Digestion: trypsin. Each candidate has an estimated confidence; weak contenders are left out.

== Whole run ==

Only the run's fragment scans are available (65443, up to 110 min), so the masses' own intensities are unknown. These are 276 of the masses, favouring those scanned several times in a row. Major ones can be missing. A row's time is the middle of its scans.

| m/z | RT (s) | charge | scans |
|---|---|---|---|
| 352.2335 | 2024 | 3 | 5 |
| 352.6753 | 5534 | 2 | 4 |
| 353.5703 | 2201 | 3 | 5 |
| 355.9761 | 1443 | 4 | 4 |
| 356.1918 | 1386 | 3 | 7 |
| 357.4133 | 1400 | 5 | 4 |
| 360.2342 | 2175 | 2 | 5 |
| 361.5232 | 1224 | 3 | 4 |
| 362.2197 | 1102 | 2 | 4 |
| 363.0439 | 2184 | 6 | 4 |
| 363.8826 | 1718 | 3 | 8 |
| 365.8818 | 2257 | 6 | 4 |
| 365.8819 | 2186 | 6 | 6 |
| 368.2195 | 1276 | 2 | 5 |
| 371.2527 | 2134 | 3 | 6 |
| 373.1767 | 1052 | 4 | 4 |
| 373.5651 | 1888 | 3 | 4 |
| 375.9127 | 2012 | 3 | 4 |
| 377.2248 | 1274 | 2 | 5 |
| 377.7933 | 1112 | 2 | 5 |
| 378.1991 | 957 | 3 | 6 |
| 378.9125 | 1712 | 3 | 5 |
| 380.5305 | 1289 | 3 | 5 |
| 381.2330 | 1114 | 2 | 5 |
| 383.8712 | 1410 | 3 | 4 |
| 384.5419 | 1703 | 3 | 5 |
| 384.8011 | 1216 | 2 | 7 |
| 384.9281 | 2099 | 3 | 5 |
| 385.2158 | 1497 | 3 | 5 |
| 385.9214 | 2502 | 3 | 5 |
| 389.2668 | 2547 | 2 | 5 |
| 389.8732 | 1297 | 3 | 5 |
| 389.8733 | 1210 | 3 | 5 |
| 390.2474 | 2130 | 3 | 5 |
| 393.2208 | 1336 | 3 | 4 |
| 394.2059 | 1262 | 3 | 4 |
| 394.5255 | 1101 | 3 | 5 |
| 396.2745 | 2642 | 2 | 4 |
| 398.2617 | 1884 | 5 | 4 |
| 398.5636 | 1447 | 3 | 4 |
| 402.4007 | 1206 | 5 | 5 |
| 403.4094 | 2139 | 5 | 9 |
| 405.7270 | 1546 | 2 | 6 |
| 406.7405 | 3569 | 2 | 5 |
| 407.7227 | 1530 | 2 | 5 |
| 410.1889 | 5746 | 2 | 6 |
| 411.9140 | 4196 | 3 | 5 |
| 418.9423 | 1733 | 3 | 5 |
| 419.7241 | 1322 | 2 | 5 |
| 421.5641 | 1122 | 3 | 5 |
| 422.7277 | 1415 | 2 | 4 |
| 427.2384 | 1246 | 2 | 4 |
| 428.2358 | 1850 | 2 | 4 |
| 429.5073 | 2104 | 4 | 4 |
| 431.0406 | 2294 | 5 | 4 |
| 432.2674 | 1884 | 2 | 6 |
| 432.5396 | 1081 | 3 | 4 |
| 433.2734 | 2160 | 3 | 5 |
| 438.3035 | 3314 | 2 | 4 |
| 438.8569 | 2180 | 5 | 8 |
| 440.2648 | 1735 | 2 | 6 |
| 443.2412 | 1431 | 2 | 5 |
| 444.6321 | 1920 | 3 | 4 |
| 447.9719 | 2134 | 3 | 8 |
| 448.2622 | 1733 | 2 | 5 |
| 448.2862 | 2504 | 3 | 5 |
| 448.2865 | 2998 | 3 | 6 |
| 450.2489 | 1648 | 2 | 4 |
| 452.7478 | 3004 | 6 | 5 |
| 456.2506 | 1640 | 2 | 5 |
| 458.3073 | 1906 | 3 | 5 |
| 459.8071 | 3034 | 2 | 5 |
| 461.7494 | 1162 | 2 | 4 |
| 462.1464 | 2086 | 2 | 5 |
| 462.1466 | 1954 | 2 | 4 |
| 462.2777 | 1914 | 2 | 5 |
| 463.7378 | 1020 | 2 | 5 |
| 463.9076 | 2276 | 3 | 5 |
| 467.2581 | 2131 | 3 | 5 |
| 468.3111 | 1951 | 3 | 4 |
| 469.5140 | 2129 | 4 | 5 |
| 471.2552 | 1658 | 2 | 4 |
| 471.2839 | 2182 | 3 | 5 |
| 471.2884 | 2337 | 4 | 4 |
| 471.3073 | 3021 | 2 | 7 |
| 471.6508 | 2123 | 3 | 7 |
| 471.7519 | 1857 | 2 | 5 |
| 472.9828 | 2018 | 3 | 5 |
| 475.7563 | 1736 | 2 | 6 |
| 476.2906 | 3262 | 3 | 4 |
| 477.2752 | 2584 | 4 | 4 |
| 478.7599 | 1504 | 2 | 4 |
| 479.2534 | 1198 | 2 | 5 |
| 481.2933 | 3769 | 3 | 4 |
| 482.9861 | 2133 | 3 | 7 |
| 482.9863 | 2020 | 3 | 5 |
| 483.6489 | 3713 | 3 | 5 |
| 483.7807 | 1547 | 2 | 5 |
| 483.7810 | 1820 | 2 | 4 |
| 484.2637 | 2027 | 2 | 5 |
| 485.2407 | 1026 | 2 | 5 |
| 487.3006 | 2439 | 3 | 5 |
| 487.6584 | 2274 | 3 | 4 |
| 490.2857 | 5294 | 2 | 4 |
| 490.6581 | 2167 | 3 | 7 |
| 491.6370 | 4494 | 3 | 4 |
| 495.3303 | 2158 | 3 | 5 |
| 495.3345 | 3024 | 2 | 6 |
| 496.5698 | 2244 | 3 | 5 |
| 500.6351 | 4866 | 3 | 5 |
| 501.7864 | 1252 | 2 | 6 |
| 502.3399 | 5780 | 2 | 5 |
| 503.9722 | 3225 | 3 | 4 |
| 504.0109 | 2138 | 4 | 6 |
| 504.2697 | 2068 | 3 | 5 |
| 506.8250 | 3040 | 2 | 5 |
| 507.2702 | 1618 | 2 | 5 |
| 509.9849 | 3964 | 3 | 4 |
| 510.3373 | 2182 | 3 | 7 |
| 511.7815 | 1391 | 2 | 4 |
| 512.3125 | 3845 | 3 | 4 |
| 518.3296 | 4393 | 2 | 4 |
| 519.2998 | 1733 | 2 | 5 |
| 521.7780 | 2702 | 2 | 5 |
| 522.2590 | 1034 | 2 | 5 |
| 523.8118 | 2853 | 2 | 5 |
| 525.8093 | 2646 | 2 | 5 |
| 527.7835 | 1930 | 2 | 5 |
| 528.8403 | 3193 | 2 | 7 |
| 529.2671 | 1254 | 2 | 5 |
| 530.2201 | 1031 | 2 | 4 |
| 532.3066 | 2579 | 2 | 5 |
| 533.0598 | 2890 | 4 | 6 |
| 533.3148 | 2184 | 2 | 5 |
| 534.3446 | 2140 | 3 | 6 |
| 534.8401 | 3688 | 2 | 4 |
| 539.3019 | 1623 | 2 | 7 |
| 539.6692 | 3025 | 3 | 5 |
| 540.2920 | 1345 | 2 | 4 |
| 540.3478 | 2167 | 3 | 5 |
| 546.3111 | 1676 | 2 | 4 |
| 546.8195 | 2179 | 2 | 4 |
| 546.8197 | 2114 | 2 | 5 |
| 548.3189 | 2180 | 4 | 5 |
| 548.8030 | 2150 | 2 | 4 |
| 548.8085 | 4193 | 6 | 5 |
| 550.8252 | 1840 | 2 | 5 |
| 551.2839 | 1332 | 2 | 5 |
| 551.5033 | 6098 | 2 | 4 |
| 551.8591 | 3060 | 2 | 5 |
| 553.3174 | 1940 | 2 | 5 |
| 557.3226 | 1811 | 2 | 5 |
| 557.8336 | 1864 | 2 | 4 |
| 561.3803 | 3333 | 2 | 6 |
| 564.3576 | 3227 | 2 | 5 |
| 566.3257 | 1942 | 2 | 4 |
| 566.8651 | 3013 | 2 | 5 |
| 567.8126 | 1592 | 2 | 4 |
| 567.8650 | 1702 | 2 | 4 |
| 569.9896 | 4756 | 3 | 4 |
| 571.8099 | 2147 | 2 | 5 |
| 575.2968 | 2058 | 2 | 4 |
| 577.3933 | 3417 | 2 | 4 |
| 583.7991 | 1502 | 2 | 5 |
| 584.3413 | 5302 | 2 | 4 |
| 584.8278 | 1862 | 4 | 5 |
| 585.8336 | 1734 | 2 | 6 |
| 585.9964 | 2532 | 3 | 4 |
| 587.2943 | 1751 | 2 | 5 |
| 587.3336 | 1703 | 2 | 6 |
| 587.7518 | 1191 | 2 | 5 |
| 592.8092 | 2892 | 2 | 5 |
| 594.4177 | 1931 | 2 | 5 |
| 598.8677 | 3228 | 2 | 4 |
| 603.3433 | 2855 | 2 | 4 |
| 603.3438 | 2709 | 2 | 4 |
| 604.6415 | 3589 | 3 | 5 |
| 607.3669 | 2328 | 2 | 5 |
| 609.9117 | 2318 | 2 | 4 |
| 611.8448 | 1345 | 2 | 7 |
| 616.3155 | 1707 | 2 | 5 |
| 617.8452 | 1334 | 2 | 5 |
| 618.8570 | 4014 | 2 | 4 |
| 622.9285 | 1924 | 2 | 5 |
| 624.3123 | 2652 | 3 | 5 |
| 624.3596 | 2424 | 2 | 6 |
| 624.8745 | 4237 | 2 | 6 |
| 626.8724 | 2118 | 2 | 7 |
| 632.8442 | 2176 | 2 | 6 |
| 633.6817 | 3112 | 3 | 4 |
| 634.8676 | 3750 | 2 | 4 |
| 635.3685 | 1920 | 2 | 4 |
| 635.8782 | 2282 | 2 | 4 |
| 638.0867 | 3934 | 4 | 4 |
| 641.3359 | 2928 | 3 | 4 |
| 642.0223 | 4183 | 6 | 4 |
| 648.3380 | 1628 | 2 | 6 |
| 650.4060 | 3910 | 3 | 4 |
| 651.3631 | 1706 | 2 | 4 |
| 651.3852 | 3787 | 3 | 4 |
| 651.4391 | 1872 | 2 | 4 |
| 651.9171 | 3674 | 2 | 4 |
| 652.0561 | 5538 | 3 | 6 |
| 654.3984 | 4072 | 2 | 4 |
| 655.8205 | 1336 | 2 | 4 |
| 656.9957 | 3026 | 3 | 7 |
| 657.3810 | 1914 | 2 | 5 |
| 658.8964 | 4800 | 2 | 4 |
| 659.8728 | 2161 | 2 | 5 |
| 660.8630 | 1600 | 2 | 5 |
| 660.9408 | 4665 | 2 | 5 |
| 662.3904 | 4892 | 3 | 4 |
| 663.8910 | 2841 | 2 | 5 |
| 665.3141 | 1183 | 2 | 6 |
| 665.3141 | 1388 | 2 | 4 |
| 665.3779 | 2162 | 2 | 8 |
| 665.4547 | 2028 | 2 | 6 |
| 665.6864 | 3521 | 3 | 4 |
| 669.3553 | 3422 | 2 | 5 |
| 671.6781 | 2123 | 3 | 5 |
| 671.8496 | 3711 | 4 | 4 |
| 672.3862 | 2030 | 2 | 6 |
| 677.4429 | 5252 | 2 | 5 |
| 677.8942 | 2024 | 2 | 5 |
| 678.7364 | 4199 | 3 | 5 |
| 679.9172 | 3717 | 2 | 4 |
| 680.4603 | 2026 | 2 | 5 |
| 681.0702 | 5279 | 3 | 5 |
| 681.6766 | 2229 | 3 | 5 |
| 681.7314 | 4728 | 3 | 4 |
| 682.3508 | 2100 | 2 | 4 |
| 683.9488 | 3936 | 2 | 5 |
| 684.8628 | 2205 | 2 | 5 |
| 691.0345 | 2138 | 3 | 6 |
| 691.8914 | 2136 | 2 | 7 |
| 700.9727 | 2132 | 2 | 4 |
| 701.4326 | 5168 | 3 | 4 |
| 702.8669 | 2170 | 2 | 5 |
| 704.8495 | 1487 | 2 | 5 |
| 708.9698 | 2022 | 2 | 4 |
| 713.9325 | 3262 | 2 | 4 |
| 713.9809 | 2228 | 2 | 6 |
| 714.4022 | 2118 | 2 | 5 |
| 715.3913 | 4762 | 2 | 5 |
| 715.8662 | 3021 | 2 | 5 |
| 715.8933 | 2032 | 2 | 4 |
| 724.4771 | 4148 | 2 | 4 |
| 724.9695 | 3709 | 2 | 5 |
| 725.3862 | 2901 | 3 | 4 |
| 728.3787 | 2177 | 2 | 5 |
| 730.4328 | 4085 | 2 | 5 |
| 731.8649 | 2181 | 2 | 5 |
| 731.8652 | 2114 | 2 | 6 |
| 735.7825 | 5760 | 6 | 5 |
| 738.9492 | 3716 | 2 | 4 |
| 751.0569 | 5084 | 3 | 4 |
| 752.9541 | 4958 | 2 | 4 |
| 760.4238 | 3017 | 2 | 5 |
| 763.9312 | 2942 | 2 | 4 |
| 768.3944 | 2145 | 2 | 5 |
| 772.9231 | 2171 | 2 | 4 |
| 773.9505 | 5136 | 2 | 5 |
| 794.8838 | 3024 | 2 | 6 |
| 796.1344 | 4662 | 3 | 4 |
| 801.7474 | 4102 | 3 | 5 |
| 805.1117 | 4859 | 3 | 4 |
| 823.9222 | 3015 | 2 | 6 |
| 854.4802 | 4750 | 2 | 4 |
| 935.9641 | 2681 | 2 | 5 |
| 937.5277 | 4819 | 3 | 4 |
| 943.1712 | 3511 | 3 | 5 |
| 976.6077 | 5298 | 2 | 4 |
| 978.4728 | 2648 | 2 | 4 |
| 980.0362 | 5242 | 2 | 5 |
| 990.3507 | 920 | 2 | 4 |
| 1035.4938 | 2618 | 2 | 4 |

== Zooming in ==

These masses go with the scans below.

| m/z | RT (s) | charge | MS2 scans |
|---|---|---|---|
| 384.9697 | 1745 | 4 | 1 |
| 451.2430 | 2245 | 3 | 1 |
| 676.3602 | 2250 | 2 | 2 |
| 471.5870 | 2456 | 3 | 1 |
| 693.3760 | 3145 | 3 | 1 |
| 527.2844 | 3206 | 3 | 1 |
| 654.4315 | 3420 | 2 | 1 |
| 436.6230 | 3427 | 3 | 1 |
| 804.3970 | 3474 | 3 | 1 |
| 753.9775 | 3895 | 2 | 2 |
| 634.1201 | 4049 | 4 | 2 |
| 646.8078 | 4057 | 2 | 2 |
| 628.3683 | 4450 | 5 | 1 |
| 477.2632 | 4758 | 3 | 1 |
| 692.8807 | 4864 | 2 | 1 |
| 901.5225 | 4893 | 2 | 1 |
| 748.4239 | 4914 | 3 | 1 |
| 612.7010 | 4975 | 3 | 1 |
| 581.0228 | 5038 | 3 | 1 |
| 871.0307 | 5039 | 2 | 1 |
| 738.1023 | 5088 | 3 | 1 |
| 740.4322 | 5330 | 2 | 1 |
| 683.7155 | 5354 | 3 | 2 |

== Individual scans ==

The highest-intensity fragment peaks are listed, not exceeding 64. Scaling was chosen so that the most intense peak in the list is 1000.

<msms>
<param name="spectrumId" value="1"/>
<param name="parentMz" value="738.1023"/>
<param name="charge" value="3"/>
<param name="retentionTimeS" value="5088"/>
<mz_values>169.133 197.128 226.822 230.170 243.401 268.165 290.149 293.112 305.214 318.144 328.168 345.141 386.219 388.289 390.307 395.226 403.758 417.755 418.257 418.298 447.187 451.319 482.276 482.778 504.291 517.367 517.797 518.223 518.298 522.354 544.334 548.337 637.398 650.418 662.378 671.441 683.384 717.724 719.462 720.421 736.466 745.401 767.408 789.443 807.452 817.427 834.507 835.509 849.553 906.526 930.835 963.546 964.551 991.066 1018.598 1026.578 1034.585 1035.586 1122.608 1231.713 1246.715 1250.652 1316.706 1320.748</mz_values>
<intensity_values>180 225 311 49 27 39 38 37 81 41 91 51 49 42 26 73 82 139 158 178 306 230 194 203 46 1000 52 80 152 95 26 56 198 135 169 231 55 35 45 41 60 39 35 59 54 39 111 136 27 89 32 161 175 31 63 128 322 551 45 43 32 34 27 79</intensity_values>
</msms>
Marked peaks: 451.319: y1, 637.398: y2, 418.298: b1, 906.526: b6, 305.214: whole tag, 736.466: y3, 789.443: b5-18, 807.452: b5, 720.421: b4, 1250.652: b9, 849.553: y4, 390.307: a1
Call: [TMTpro]-LSQSSVTDQILVWK[TMTpro]
Conf.: 0.90
Other possibilities: nothing close

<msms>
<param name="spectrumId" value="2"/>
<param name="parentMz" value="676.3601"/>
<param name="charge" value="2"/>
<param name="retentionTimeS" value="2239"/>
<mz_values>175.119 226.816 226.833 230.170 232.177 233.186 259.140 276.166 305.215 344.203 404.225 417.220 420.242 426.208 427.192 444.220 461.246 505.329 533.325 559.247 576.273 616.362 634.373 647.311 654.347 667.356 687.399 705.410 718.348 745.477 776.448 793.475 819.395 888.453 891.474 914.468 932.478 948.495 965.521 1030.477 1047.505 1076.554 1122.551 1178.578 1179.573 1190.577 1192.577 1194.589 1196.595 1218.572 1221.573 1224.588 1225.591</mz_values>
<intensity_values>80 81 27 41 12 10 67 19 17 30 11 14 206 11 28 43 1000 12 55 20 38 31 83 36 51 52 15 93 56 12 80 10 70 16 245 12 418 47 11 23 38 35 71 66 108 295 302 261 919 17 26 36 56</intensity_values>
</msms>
Marked peaks: 461.246: y4, 932.478: y9, 891.474: b6, 420.242: b1, 705.410: b4, 634.373: b3, 776.448: b5, 175.119: y1, 819.395: y8, 259.140: y2-17, 718.348: y7, 533.325: b2, 667.356: precursor-18(2+), 948.495: b7, 444.220: y4-17, 576.273: y5, 647.311: y6, 1076.554: b8, 616.362: b3-18, 559.247: y5-17, 276.166: y2, 305.215: whole tag, 687.399: b4-18, 914.468: y9-18, 505.329: a2, 404.225: y3
Call: [TMTpro]-DLTAADGQTR
Conf.: 0.99
Other possibilities: nothing close

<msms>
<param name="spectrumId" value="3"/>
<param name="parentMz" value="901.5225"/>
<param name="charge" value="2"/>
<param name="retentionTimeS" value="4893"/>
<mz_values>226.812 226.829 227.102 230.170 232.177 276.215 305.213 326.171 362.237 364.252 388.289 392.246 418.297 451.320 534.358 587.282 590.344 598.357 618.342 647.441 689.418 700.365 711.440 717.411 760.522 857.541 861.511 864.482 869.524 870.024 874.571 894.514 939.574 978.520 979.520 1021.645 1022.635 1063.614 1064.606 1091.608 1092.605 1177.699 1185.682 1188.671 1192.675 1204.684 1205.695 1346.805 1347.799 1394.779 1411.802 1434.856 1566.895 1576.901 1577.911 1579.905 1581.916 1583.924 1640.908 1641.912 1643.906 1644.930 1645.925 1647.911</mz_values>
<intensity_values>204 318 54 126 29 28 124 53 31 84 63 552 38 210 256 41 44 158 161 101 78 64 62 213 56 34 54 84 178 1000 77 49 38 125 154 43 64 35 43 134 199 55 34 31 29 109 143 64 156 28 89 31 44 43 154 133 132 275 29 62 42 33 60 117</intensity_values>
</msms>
Marked peaks: 392.246: b1, 534.358: y2-64, 717.411: b4, 451.320: y1, 869.524: precursor-64(2+), 618.342: b3, 598.357: y2, 979.520: b6+i, 1205.695: b8+i, 1091.608: b7, 978.520: b6, 305.213: whole tag, 1204.684: b8, 647.441: y3-64, 364.252: a1, 864.482: b5, 689.418: a4, 874.571: y5-64, 700.365: PEVFNL internal, 1346.805: y9-64, 711.440: y3, 760.522: y4-64, 326.171: PEV internal, 590.344: a3, 587.282: PEVFN internal, 1063.614: a7
Call: [TMTpro]-SPEVFNLIM[Oxidation]K[TMTpro]
Conf.: 0.99
Other possibilities: nothing close

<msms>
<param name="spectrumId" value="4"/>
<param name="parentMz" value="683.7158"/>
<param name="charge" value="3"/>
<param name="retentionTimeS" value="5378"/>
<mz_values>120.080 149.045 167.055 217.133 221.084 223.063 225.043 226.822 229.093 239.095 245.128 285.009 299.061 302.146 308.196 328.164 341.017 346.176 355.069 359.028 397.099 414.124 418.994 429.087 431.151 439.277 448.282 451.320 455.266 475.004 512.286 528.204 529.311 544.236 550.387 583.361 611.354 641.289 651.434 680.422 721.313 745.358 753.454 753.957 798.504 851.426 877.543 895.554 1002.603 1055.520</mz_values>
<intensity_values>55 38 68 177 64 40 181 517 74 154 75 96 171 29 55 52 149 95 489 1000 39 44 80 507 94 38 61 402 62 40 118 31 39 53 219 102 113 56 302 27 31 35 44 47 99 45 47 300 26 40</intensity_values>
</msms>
Marked peaks: 451.320: y1, 651.434: y3, 895.554: y5, 550.387: y2, 512.286: PPLFG internal, 611.354: PPLFGV internal, 798.504: y4, 346.176: PFT internal, 431.151: b4, 229.093: b2, 455.266: PPLF internal, 448.282: y5(2+), 641.289: b6, 120.080: imm F, 308.196: LPP internal, 544.236: b5, 328.164: PFT-18 internal, 877.543: y5-18, 753.957: y11(2+)+i, 851.426: b8, 753.454: y11(2+), 414.124: b4-17, 1055.520: b10, 439.277: y5-18(2+), 721.313: b7-17
Call: NNSDLPPLFGVPFTVK[TMTpro]
Conf.: 0.99
Other possibilities: nothing close

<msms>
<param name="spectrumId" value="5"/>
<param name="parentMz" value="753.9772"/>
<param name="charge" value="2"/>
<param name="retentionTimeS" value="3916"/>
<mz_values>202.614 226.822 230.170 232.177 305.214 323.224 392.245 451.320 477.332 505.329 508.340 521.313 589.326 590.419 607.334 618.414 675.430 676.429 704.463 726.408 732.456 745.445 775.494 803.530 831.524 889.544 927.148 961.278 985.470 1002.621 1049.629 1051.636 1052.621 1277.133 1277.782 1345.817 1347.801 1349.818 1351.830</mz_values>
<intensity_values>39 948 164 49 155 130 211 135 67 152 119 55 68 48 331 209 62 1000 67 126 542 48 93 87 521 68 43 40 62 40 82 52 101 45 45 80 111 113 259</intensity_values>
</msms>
Marked peaks: 676.429: y4, 732.456: b4, 831.524: b5, 392.245: b1, 618.414: b3, 305.214: whole tag, 505.329: b2, 451.320: y1, 508.340: y2, 775.494: y5, 803.530: a5, 889.544: y6, 704.463: a4, 477.332: a2, 590.419: a3, 1002.621: y7
Call: [TMTpro]-SLLNVPAGK[TMTpro]
Conf.: 0.99
Other possibilities: nothing close

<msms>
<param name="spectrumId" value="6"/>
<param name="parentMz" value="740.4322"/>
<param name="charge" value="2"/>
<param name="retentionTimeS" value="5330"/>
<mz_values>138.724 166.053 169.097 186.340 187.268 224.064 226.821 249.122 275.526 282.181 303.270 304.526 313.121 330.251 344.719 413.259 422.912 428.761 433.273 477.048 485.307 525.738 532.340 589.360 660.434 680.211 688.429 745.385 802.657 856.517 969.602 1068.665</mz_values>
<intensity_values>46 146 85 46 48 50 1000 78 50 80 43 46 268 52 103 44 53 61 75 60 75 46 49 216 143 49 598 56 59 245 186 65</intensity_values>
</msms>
Marked peaks: 688.429: b4, 313.121: y2, 856.517: b6, 589.360: b3, 969.602: b7, 166.053: y1, 660.434: a4, 169.097: PA internal, 282.181: PAL internal, 249.122: y2-64, 433.273: b1, 1068.665: b8, 532.340: b2
Call: [TMTpro]-QVGVPALVVFM[Oxidation]
Conf.: 0.99
Other possibilities: nothing close

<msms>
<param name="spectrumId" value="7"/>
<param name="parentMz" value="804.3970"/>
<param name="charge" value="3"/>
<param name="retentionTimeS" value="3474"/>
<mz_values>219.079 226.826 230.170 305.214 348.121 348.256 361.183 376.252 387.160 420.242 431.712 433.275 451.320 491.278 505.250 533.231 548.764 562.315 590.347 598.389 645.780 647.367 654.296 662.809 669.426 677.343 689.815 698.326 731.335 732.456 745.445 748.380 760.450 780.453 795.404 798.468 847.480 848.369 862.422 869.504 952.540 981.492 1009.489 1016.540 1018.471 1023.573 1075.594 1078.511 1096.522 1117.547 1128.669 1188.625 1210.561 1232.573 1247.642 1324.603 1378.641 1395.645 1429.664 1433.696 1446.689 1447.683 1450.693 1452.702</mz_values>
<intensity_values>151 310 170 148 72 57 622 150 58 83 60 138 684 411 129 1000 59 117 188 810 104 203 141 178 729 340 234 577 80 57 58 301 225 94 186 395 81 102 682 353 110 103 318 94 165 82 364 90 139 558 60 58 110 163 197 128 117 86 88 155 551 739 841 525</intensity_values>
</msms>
Marked peaks: 598.389: y2, 669.426: y3, 451.320: y1, 862.422: b5, 798.468: y4, 869.504: y5, 677.343: b3, 1009.489: b6, 748.380: b4, 305.214: whole tag, 1096.522: b7, 433.275: b1, 1324.603: b9, 562.315: b2, 952.540: y6-64, 1210.561: b8, 981.492: a6, 780.453: y4-18, 1016.540: y6, 1078.511: b7-18, 1395.645: b10, 1023.573: y7-64, 348.121: M[Oxidation]AE internal, 387.160: SNNA internal
Call: [TMTpro]-QEDANFSNNAM[Oxidation]AEAFK[TMTpro]
Conf.: 0.99
Other possibilities: nothing close
Probably mixed in: [TMTpro]-ADVGISLDGDADR (2+, m/z 804.41): 361.183: y3, 491.278: b2, 533.231: y5, 590.347: b3, 647.367: b4, 760.450: b5, 847.480: b6, 848.369: y8, 1075.594: b8, 1117.547: y11, 1232.573: y12, 1247.642: b10

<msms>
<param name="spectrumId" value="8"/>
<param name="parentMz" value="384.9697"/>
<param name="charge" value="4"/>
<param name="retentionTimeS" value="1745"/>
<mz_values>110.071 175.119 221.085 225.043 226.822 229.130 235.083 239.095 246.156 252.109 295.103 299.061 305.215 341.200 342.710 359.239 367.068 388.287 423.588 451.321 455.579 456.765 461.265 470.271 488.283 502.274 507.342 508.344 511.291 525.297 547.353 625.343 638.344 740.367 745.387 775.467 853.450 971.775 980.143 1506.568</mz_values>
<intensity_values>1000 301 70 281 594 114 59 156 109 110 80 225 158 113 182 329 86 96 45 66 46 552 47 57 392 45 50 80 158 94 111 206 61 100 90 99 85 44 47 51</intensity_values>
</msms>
Marked peaks: 110.071: imm H, 456.765: b5(2+), 488.283: y4, 359.239: y3, 175.119: y1, 625.343: y5, 342.710: b3(2+), 305.215: whole tag, 229.130: y2-17, 547.353: NK[TMTpro] internal, 252.109: b2, 246.156: y2, 740.367: y6, 775.467: NK[TMTpro]LD internal, 525.297: b6(2+), 853.450: y7, 235.083: b2-17, 470.271: y4-18
Call: HNK[TMTpro]LDHEIAR
Conf.: 0.99
Other possibilities: nothing close

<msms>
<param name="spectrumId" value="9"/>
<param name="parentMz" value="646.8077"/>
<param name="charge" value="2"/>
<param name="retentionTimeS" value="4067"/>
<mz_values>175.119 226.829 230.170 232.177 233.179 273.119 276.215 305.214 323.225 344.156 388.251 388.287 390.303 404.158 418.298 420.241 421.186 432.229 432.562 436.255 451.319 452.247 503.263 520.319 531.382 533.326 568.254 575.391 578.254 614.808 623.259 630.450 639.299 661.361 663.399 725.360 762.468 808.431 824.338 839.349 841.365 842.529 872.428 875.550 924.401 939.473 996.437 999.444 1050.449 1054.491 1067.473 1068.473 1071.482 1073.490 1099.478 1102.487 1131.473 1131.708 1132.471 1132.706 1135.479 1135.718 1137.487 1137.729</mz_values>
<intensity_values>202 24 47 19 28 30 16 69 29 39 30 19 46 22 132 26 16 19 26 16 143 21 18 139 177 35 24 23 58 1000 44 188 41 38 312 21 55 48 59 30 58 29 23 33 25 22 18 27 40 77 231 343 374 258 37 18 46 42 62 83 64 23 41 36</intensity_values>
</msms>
Marked peaks: 614.808: precursor-64(2+), 175.119: y1, 1054.491: b6-64, 305.214: whole tag, 824.338: y6-17, 841.365: y6, 808.431: b4-64, 661.361: b3-64, 273.119: y2-17, 568.254: y4, 872.428: b4, 939.473: b5-64, 404.158: y3-17, 725.360: b3, 452.247: b1, 421.186: y3
Call: [TMTpro]-M[Oxidation]WSFMDR
Conf.: 0.90
Other possibilities: nothing close

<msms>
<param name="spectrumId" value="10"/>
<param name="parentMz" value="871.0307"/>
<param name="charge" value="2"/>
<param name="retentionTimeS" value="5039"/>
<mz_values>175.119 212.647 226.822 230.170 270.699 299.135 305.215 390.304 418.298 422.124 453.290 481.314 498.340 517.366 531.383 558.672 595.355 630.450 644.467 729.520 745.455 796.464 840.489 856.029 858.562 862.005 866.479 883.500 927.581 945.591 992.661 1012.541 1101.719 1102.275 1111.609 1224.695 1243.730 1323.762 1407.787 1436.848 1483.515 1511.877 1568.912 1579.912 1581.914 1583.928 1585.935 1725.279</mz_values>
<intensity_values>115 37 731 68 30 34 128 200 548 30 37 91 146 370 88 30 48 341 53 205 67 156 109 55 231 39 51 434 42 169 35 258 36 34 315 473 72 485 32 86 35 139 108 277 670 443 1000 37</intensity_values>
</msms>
Marked peaks: 418.298: b1, 1323.762: y12, 1224.695: y11, 883.500: y8, 517.366: b2, 630.450: b3, 1111.609: y10, 1012.541: y9, 858.562: b5, 729.520: b4, 390.304: a1, 945.591: b6, 796.464: y7, 498.340: y4, 305.215: whole tag, 175.119: y1, 481.314: y4-17, 1243.730: b9, 866.479: y8-17, 595.355: y5-17, 927.581: b6-18, 299.135: PSN internal
Call: [TMTpro]-LVLVESPSNPLLR
Conf.: 0.99
Other possibilities: nothing close

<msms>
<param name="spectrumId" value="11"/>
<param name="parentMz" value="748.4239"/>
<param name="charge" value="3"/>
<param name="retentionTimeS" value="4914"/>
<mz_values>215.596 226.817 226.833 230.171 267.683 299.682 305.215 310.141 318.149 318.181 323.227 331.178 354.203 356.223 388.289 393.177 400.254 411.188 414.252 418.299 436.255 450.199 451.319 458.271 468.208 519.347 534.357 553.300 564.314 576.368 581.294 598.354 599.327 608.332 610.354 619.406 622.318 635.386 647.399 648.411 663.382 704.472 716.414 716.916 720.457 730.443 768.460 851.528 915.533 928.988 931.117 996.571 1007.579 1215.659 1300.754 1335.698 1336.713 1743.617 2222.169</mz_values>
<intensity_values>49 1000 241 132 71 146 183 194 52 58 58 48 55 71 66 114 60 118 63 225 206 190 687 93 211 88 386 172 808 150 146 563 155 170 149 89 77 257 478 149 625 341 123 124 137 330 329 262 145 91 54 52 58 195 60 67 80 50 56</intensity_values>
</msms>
Marked peaks: 451.319: y1, 598.354: y2, 647.399: b4, 534.357: y2-64, 730.443: b5-18, 768.460: y4, 851.528: y5-64, 418.299: b1, 468.208: PPDTG internal, 1215.659: b10, 310.141: PPD internal, 305.215: whole tag, 576.368: b3, 299.682: y2(2+), 581.294: PPDTGI internal, 915.533: y5, 411.188: TPPD internal, 458.271: y5(2+), 619.406: a4, 519.347: b2, 267.683: y2-64(2+), 356.223: y3(2+), 318.181: GIF internal, 318.149: GIM[Oxidation] internal
Call: [TMTpro]-LTGATPPDTGIFGIM[Oxidation]K[TMTpro]
Conf.: 0.99
Other possibilities: nothing close

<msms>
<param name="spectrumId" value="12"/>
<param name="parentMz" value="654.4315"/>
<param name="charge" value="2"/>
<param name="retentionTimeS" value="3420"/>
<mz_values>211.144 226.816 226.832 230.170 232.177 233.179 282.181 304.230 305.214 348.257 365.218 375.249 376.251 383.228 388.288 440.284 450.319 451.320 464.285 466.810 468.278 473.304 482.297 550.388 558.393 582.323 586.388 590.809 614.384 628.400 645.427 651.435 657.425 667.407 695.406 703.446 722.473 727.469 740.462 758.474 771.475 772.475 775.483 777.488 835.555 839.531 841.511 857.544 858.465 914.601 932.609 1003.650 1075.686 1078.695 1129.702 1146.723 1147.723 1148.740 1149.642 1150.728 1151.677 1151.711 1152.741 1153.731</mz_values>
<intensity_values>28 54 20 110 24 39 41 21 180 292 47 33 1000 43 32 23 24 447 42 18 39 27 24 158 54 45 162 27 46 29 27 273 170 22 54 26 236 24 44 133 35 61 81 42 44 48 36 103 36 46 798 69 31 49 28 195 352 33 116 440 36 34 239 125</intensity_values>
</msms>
Marked peaks: 376.251: b1, 932.609: y6, 451.320: y1, 348.257: a1, 651.435: y3, 722.473: y4, 305.214: whole tag, 657.425: b4, 586.388: b3, 550.388: y2, 758.474: b5, 857.544: b6, 558.393: a3, 839.531: b6-18, 914.601: y6-18, 835.555: y5, 740.462: b5-18, 383.228: PLAT internal, 282.181: PLA internal, 211.144: PL internal, 645.427: precursor-18(2+), 473.304: b2, 482.297: PLATV internal, 466.810: y6(2+)
Call: [TMTpro]-APLATVK[TMTpro]
Conf.: 0.99
Other possibilities: nothing close

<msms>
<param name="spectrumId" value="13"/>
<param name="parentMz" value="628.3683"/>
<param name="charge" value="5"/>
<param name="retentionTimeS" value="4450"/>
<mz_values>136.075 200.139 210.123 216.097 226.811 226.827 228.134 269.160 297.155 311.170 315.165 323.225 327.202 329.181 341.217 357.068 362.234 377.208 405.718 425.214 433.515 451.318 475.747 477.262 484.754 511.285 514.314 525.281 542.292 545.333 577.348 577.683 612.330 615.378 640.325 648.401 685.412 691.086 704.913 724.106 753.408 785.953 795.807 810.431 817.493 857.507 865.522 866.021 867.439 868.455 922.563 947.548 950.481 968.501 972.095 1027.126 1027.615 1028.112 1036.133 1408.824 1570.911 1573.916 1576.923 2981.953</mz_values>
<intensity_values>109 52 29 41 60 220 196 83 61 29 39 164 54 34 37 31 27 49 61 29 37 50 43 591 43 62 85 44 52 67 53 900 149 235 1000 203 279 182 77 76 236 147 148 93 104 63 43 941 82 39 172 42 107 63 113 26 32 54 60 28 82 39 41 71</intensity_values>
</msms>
Marked peaks: no ion series assigned
Call: unidentified

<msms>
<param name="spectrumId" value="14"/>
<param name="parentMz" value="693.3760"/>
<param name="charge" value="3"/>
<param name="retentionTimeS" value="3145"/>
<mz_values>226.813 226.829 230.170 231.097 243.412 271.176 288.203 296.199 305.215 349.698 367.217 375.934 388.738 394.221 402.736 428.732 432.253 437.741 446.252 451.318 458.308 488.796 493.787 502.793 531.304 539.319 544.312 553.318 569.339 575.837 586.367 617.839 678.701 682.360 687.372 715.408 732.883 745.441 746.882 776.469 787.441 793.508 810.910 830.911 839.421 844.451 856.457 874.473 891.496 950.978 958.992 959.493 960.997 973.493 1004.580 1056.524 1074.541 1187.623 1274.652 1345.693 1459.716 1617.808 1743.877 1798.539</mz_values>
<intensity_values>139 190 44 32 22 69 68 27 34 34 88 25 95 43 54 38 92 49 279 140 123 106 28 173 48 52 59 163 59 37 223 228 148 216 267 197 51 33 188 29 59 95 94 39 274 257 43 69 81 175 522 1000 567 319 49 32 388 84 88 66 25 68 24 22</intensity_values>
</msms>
Marked peaks: 1074.541: y9, 973.493: y8, 446.252: b6(2+), 839.421: b13(2+), 687.372: precursor-18(3+), 844.451: y7, 617.839: b9(2+), 586.367: y5, 682.360: b10(2+), 715.408: y6, 746.882: b11(2+), 502.793: b7(2+), 553.318: b8(2+), 458.308: y4, 810.910: b12(2+), 1274.652: y11, 367.217: b4(2+), 1187.623: y10, 891.496: b6, 271.176: y2-17, 874.473: b6-17, 288.203: y2, 1617.808: y15, 1345.693: y12, 544.312: b8-18(2+), 569.339: y5-17, 787.441: b5-17, 402.736: b5(2+), 1004.580: b7, 437.741: b6-17(2+), 394.221: b5-17(2+), 830.911: b13-17(2+), 305.215: whole tag, 349.698: y6-17(2+), 1056.524: y9-18, 231.097: TE internal, 493.787: b7-18(2+)
Call: [TMTpro]-RGTNASLTEEEQGILR
Conf.: 0.99
Other possibilities: nothing close

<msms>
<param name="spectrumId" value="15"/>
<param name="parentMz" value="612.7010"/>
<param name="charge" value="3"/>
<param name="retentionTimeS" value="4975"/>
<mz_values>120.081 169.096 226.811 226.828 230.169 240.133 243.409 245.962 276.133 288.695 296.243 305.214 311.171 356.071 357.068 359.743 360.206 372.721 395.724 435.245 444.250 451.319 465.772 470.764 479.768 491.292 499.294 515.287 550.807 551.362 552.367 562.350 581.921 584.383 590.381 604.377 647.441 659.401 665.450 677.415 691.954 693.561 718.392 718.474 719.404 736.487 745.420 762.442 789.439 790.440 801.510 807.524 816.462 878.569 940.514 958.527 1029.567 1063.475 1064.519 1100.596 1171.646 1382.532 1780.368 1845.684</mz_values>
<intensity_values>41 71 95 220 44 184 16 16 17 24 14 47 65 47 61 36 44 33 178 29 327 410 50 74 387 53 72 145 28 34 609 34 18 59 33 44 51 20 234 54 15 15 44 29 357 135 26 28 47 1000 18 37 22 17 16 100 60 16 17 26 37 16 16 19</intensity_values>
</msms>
Marked peaks: 790.440: b4, 552.367: y2, 451.319: y1, 719.404: b3, 665.450: y3, 240.133: APA internal, 736.487: y4, 958.527: b6, 169.096: AP internal, 311.171: APAA internal, 1029.567: b7, 491.292: b1, 647.441: y3-18, 305.214: whole tag, 604.377: b2, 807.524: y5, 1171.646: b9, 359.743: y4-18(2+), 718.474: y4-18, 762.442: a4, 1100.596: b8, 878.569: y6, 940.514: b6-18
Call: [TMTpro]-WLDAPAAAALTK[TMTpro]
Conf.: 0.99
Other possibilities: nothing close

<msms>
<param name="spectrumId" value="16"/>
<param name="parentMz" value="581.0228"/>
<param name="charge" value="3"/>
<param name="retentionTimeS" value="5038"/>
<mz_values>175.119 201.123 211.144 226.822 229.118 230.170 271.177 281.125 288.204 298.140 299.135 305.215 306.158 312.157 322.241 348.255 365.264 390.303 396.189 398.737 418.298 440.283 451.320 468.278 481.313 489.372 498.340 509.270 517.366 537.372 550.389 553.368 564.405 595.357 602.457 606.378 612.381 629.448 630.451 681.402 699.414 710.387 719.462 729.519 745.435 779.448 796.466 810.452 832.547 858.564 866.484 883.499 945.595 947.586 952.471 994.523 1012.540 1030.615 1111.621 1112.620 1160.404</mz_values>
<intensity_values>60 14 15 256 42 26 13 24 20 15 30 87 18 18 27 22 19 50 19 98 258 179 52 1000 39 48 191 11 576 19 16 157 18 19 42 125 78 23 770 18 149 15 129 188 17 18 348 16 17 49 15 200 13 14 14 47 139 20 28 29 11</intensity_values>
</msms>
The same neutral mass as scan 10, in a different charge state and at about the same time. The peaks in common include that scan's b4, b5, b6, y1, y4, y7, y8 and y9.
Marked peaks: 630.451: b3, 517.366: b2, 796.466: y7, 418.298: b1, 883.499: y8, 498.340: y4, 729.519: b4, 699.414: y6, 1012.540: y9, 398.737: y7(2+), 305.215: whole tag, 612.381: y5, 175.119: y1, 390.303: a1, 858.564: b5, 489.372: a2, 994.523: y9-18, 229.118: VE internal, 602.457: a3, 481.313: y4-17, 299.135: PSN internal, 281.125: PSN-18 internal, 288.204: y2, 595.357: y5-17, 396.189: PSNP internal, 681.402: y6-18, 779.448: y7-17, 211.144: PL internal, 201.123: VE-28 internal, 271.177: y2-17, 945.595: b6, 509.270: PSNPL internal
Call: [TMTpro]-LVLVESPSNPLLR
Conf.: 0.99
Other possibilities: nothing close

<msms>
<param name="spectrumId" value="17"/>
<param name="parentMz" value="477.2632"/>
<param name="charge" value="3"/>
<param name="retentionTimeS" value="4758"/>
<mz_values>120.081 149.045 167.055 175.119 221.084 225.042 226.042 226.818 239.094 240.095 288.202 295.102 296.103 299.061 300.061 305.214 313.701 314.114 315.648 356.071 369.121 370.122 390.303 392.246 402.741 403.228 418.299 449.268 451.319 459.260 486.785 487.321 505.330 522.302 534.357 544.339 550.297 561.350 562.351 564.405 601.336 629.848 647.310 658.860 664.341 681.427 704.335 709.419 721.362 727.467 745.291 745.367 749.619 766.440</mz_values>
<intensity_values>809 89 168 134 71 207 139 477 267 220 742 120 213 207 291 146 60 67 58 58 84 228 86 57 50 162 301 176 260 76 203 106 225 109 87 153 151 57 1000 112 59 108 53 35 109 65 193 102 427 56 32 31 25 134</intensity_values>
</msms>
Marked peaks: 562.351: b3, 120.081: imm F, 288.202: y2, 721.362: y6, 418.299: b1, 505.330: b2, 704.335: y6-17, 403.228: y3, 544.339: b3-18, 550.297: y4, 305.214: whole tag, 766.440: b5, 175.119: y1, 664.341: y5, 487.321: b2-18, 709.419: b4, 534.357: a3, 390.303: a1, 681.427: a4, 647.310: y5-17
Call: [TMTpro]-LSGFGNFDLR
Conf.: 0.99
Other possibilities: nothing close

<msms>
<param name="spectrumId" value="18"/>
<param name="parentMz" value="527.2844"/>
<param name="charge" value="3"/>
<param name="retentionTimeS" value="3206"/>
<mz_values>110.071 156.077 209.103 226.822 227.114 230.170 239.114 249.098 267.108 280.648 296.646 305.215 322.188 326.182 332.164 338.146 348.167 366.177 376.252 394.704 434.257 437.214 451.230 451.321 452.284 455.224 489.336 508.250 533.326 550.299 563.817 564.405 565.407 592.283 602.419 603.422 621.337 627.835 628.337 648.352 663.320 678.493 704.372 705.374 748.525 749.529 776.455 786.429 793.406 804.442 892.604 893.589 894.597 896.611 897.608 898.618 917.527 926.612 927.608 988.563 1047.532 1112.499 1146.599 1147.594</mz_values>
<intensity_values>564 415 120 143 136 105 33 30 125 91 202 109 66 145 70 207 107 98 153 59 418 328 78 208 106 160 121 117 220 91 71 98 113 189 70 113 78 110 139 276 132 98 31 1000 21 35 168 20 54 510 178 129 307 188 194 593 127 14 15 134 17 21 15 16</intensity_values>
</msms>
Marked peaks: 705.374: b4, 110.071: imm H, 804.442: b5, 434.257: b1, 156.077: y1, 437.214: y4-18, 648.352: b3, 533.326: b2, 338.146: AHE internal, 296.646: y5(2+), 592.283: y5, 455.224: y4, 326.182: y3, 628.337: b9(2+)+i, 227.114: y2, 988.563: b7, 663.320: y6, 917.527: b6, 267.108: HE internal, 209.103: y2-18, 627.835: b9(2+), 305.215: whole tag, 348.167: HEV-18 internal, 366.177: HEV internal, 451.230: LAHE internal, 332.164: y6(2+), 322.188: LAH internal, 239.114: HE-28 internal, 249.098: HE-18 internal, 786.429: b5-18, 1147.594: y11+i, 1146.599: y11
Call: [TMTpro]-EVDGVLAHEVAH
Conf.: 0.99
Other possibilities: nothing close

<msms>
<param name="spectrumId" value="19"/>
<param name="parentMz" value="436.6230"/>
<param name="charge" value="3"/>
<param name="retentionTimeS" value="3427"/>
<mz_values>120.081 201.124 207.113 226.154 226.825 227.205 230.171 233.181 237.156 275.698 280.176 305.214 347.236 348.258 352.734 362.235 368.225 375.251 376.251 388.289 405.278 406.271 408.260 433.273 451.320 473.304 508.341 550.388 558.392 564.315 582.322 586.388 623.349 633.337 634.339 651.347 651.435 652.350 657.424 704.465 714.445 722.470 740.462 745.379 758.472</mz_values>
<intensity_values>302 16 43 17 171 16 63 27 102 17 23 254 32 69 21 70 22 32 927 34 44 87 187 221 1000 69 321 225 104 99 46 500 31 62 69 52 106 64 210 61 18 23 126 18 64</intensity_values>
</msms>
Same neutral mass as scan 12, in a different charge state and at about the same time. The peaks in common include that scan's b2, b3, b4, b5, y1, y2, y3 and y4.
Marked peaks: 451.320: y1, 376.251: b1, 586.388: b3, 305.214: whole tag, 550.388: y2, 657.424: b4, 740.462: b5-18, 651.435: y3, 558.392: a3, 348.258: a1, 473.304: b2, 758.472: b5, 704.465: y4-18, 722.470: y4, 352.734: y4-18(2+), 275.698: y2(2+), 201.124: TV internal
Call: [TMTpro]-APLATVK[TMTpro]
Conf.: 0.99
Other possibilities: nothing close

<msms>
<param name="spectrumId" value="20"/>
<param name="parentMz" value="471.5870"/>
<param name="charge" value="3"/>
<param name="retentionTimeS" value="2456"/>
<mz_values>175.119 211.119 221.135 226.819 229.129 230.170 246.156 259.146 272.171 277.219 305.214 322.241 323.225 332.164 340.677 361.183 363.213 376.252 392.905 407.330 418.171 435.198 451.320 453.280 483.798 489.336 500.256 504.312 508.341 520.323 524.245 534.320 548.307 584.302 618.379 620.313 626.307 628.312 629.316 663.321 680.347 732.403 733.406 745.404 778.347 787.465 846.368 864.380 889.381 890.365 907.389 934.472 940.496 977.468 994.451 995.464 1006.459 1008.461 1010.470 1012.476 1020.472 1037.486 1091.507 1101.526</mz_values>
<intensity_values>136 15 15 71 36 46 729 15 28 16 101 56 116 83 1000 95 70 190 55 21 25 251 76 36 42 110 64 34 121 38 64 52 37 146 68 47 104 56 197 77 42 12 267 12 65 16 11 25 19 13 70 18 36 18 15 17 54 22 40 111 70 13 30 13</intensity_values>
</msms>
Marked peaks: 340.677: y5(2+), 246.156: y2, 733.406: b4, 435.198: DYR internal, 376.252: b1, 584.302: b7(2+), 175.119: y1, 489.336: b2, 305.214: whole tag, 361.183: y3, 332.164: y5-17(2+), 663.321: y5-17, 1020.472: y8-17, 907.389: y7-17, 618.379: b3, 778.347: y6-17, 500.256: y4-17, 680.347: y5, 229.129: y2-17, 259.146: y4(2+)
Call: [TMTpro]-ALEDYRDAR
Conf.: 0.99
Other possibilities: nothing close

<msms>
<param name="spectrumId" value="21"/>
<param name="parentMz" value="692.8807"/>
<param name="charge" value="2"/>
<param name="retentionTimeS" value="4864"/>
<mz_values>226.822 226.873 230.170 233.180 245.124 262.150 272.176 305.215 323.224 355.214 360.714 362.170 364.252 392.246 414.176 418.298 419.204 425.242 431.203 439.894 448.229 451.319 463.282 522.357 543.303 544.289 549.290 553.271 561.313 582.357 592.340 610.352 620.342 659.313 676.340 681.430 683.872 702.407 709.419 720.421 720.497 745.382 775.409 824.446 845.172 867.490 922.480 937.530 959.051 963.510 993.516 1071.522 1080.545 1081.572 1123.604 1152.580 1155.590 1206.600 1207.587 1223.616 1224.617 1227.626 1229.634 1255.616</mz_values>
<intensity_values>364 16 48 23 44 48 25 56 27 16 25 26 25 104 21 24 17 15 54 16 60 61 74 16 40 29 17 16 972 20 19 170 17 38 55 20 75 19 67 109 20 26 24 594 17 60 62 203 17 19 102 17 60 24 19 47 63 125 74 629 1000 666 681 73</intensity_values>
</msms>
Marked peaks: 561.313: y4, 824.446: b5, 937.530: b6, 610.352: b3, 392.246: b1, 993.516: y8, 683.872: precursor-18(2+), 463.282: b2, 709.419: b4, 922.480: y7, 448.229: y3, 305.215: whole tag, 676.340: y5, 431.203: y3-17, 262.150: y2, 245.124: y2-17, 543.303: y4-18, 659.313: y5-17, 544.289: y4-17, 362.170: FVD internal, 364.252: a1, 775.409: y6, 582.357: a3, 1123.604: b7, 592.340: b3-18
Call: [TMTpro]-SAFVDLWSR
Conf.: 0.99
Other possibilities: nothing close

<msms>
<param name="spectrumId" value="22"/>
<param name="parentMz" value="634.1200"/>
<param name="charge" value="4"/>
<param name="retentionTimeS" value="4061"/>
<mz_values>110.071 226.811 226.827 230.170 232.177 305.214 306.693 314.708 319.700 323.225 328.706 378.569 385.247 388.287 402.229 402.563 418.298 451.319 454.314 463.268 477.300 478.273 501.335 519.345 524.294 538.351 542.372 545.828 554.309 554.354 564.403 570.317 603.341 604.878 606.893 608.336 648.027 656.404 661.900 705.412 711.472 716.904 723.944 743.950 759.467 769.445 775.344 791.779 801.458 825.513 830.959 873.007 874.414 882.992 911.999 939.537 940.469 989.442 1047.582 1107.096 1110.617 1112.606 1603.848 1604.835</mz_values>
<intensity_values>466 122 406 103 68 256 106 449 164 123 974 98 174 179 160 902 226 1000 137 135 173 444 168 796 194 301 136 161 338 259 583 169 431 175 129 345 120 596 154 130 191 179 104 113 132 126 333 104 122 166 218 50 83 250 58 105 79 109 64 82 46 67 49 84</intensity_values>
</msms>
Marked peaks: 451.319: y1, 328.706: b3(2+), 519.345: b2, 656.404: b3, 564.403: y2, 110.071: imm H, 608.336: b10(3+), 305.214: whole tag, 882.992: y9(2+), 418.298: b1, 524.294: b6(2+), 711.472: y3, 385.247: b4(2+), 570.317: b9(3+), 501.335: b2-18, 825.513: y4, 319.700: b3-18(2+), 801.458: y8(2+), 743.950: y7(2+), 939.537: y10(2+), 1047.582: b6, 911.999: b10(2+)
Call: [TMTpro]-LTHIYDK[TMTpro]NN[Deamidated]NFLK[TMTpro]
Conf.: 0.60
Other possibilities: [TMTpro]-LTHIYDK[TMTpro]N[Deamidated]NNFLK[TMTpro] [0.30]
The peaks do not settle the modification site.

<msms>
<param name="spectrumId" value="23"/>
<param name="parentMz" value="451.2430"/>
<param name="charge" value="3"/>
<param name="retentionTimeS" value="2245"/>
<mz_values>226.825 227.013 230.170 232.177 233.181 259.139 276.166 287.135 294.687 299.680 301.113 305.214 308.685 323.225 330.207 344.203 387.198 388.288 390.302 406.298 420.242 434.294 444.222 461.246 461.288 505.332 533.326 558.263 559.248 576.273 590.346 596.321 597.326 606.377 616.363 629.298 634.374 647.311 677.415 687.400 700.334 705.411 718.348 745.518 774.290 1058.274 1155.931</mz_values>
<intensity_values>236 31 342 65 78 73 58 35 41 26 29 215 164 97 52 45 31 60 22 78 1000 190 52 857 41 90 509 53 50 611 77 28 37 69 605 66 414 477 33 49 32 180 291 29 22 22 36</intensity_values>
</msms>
The same neutral mass as scan 2, at another charge and at about the same time. Shared peaks include scan 2's b2, b3, b4, y2, y4, y5, y6 and y7.
Marked peaks: 420.242: b1, 461.246: y4, 576.273: y5, 616.363: b3-18, 533.326: b2, 647.311: y6, 634.374: b3, 718.348: y7, 305.214: whole tag, 705.411: b4, 505.332: a2, 259.139: y2-17, 606.377: a3, 629.298: y6-18, 276.166: y2, 558.263: y5-18, 444.222: y4-17, 559.248: y5-17, 687.400: b4-18, 287.135: GQT internal, 677.415: a4, 700.334: y7-18, 387.198: y3-17, 301.113: DGQ internal
Call: [TMTpro]-DLTAADGQTR
Conf.: 0.99
Other possibilities: nothing close

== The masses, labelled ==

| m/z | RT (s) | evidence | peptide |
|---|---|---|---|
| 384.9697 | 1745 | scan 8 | HNK[TMTpro]LDHEIAR |
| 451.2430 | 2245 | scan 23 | [TMTpro]-DLTAADGQTR |
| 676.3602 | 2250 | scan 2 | [TMTpro]-DLTAADGQTR |
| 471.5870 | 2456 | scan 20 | [TMTpro]-ALEDYRDAR |
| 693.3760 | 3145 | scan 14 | [TMTpro]-RGTNASLTEEEQGILR |
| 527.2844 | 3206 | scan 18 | [TMTpro]-EVDGVLAHEVAH |
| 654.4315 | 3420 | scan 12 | [TMTpro]-APLATVK[TMTpro] |
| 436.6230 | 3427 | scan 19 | [TMTpro]-APLATVK[TMTpro] |
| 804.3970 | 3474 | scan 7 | [TMTpro]-QEDANFSNNAM[Oxidation]AEAFK[TMTpro] |
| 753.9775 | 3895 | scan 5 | [TMTpro]-SLLNVPAGK[TMTpro] |
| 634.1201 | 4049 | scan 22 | [TMTpro]-LTHIYDK[TMTpro]NN[Deamidated]NFLK[TMTpro] (site uncertain) |
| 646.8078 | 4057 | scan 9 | [TMTpro]-M[Oxidation]WSFMDR |
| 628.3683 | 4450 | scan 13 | unlabelled |
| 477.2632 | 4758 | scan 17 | [TMTpro]-LSGFGNFDLR |
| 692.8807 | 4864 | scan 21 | [TMTpro]-SAFVDLWSR |
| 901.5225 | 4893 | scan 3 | [TMTpro]-SPEVFNLIM[Oxidation]K[TMTpro] |
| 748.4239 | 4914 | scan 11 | [TMTpro]-LTGATPPDTGIFGIM[Oxidation]K[TMTpro] |
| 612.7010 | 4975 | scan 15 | [TMTpro]-WLDAPAAAALTK[TMTpro] |
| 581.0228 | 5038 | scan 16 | [TMTpro]-LVLVESPSNPLLR |
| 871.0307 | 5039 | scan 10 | [TMTpro]-LVLVESPSNPLLR |
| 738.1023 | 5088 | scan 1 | [TMTpro]-LSQSSVTDQILVWK[TMTpro] |
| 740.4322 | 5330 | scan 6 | [TMTpro]-QVGVPALVVFM[Oxidation] |
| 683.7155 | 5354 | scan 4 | NNSDLPPLFGVPFTVK[TMTpro] |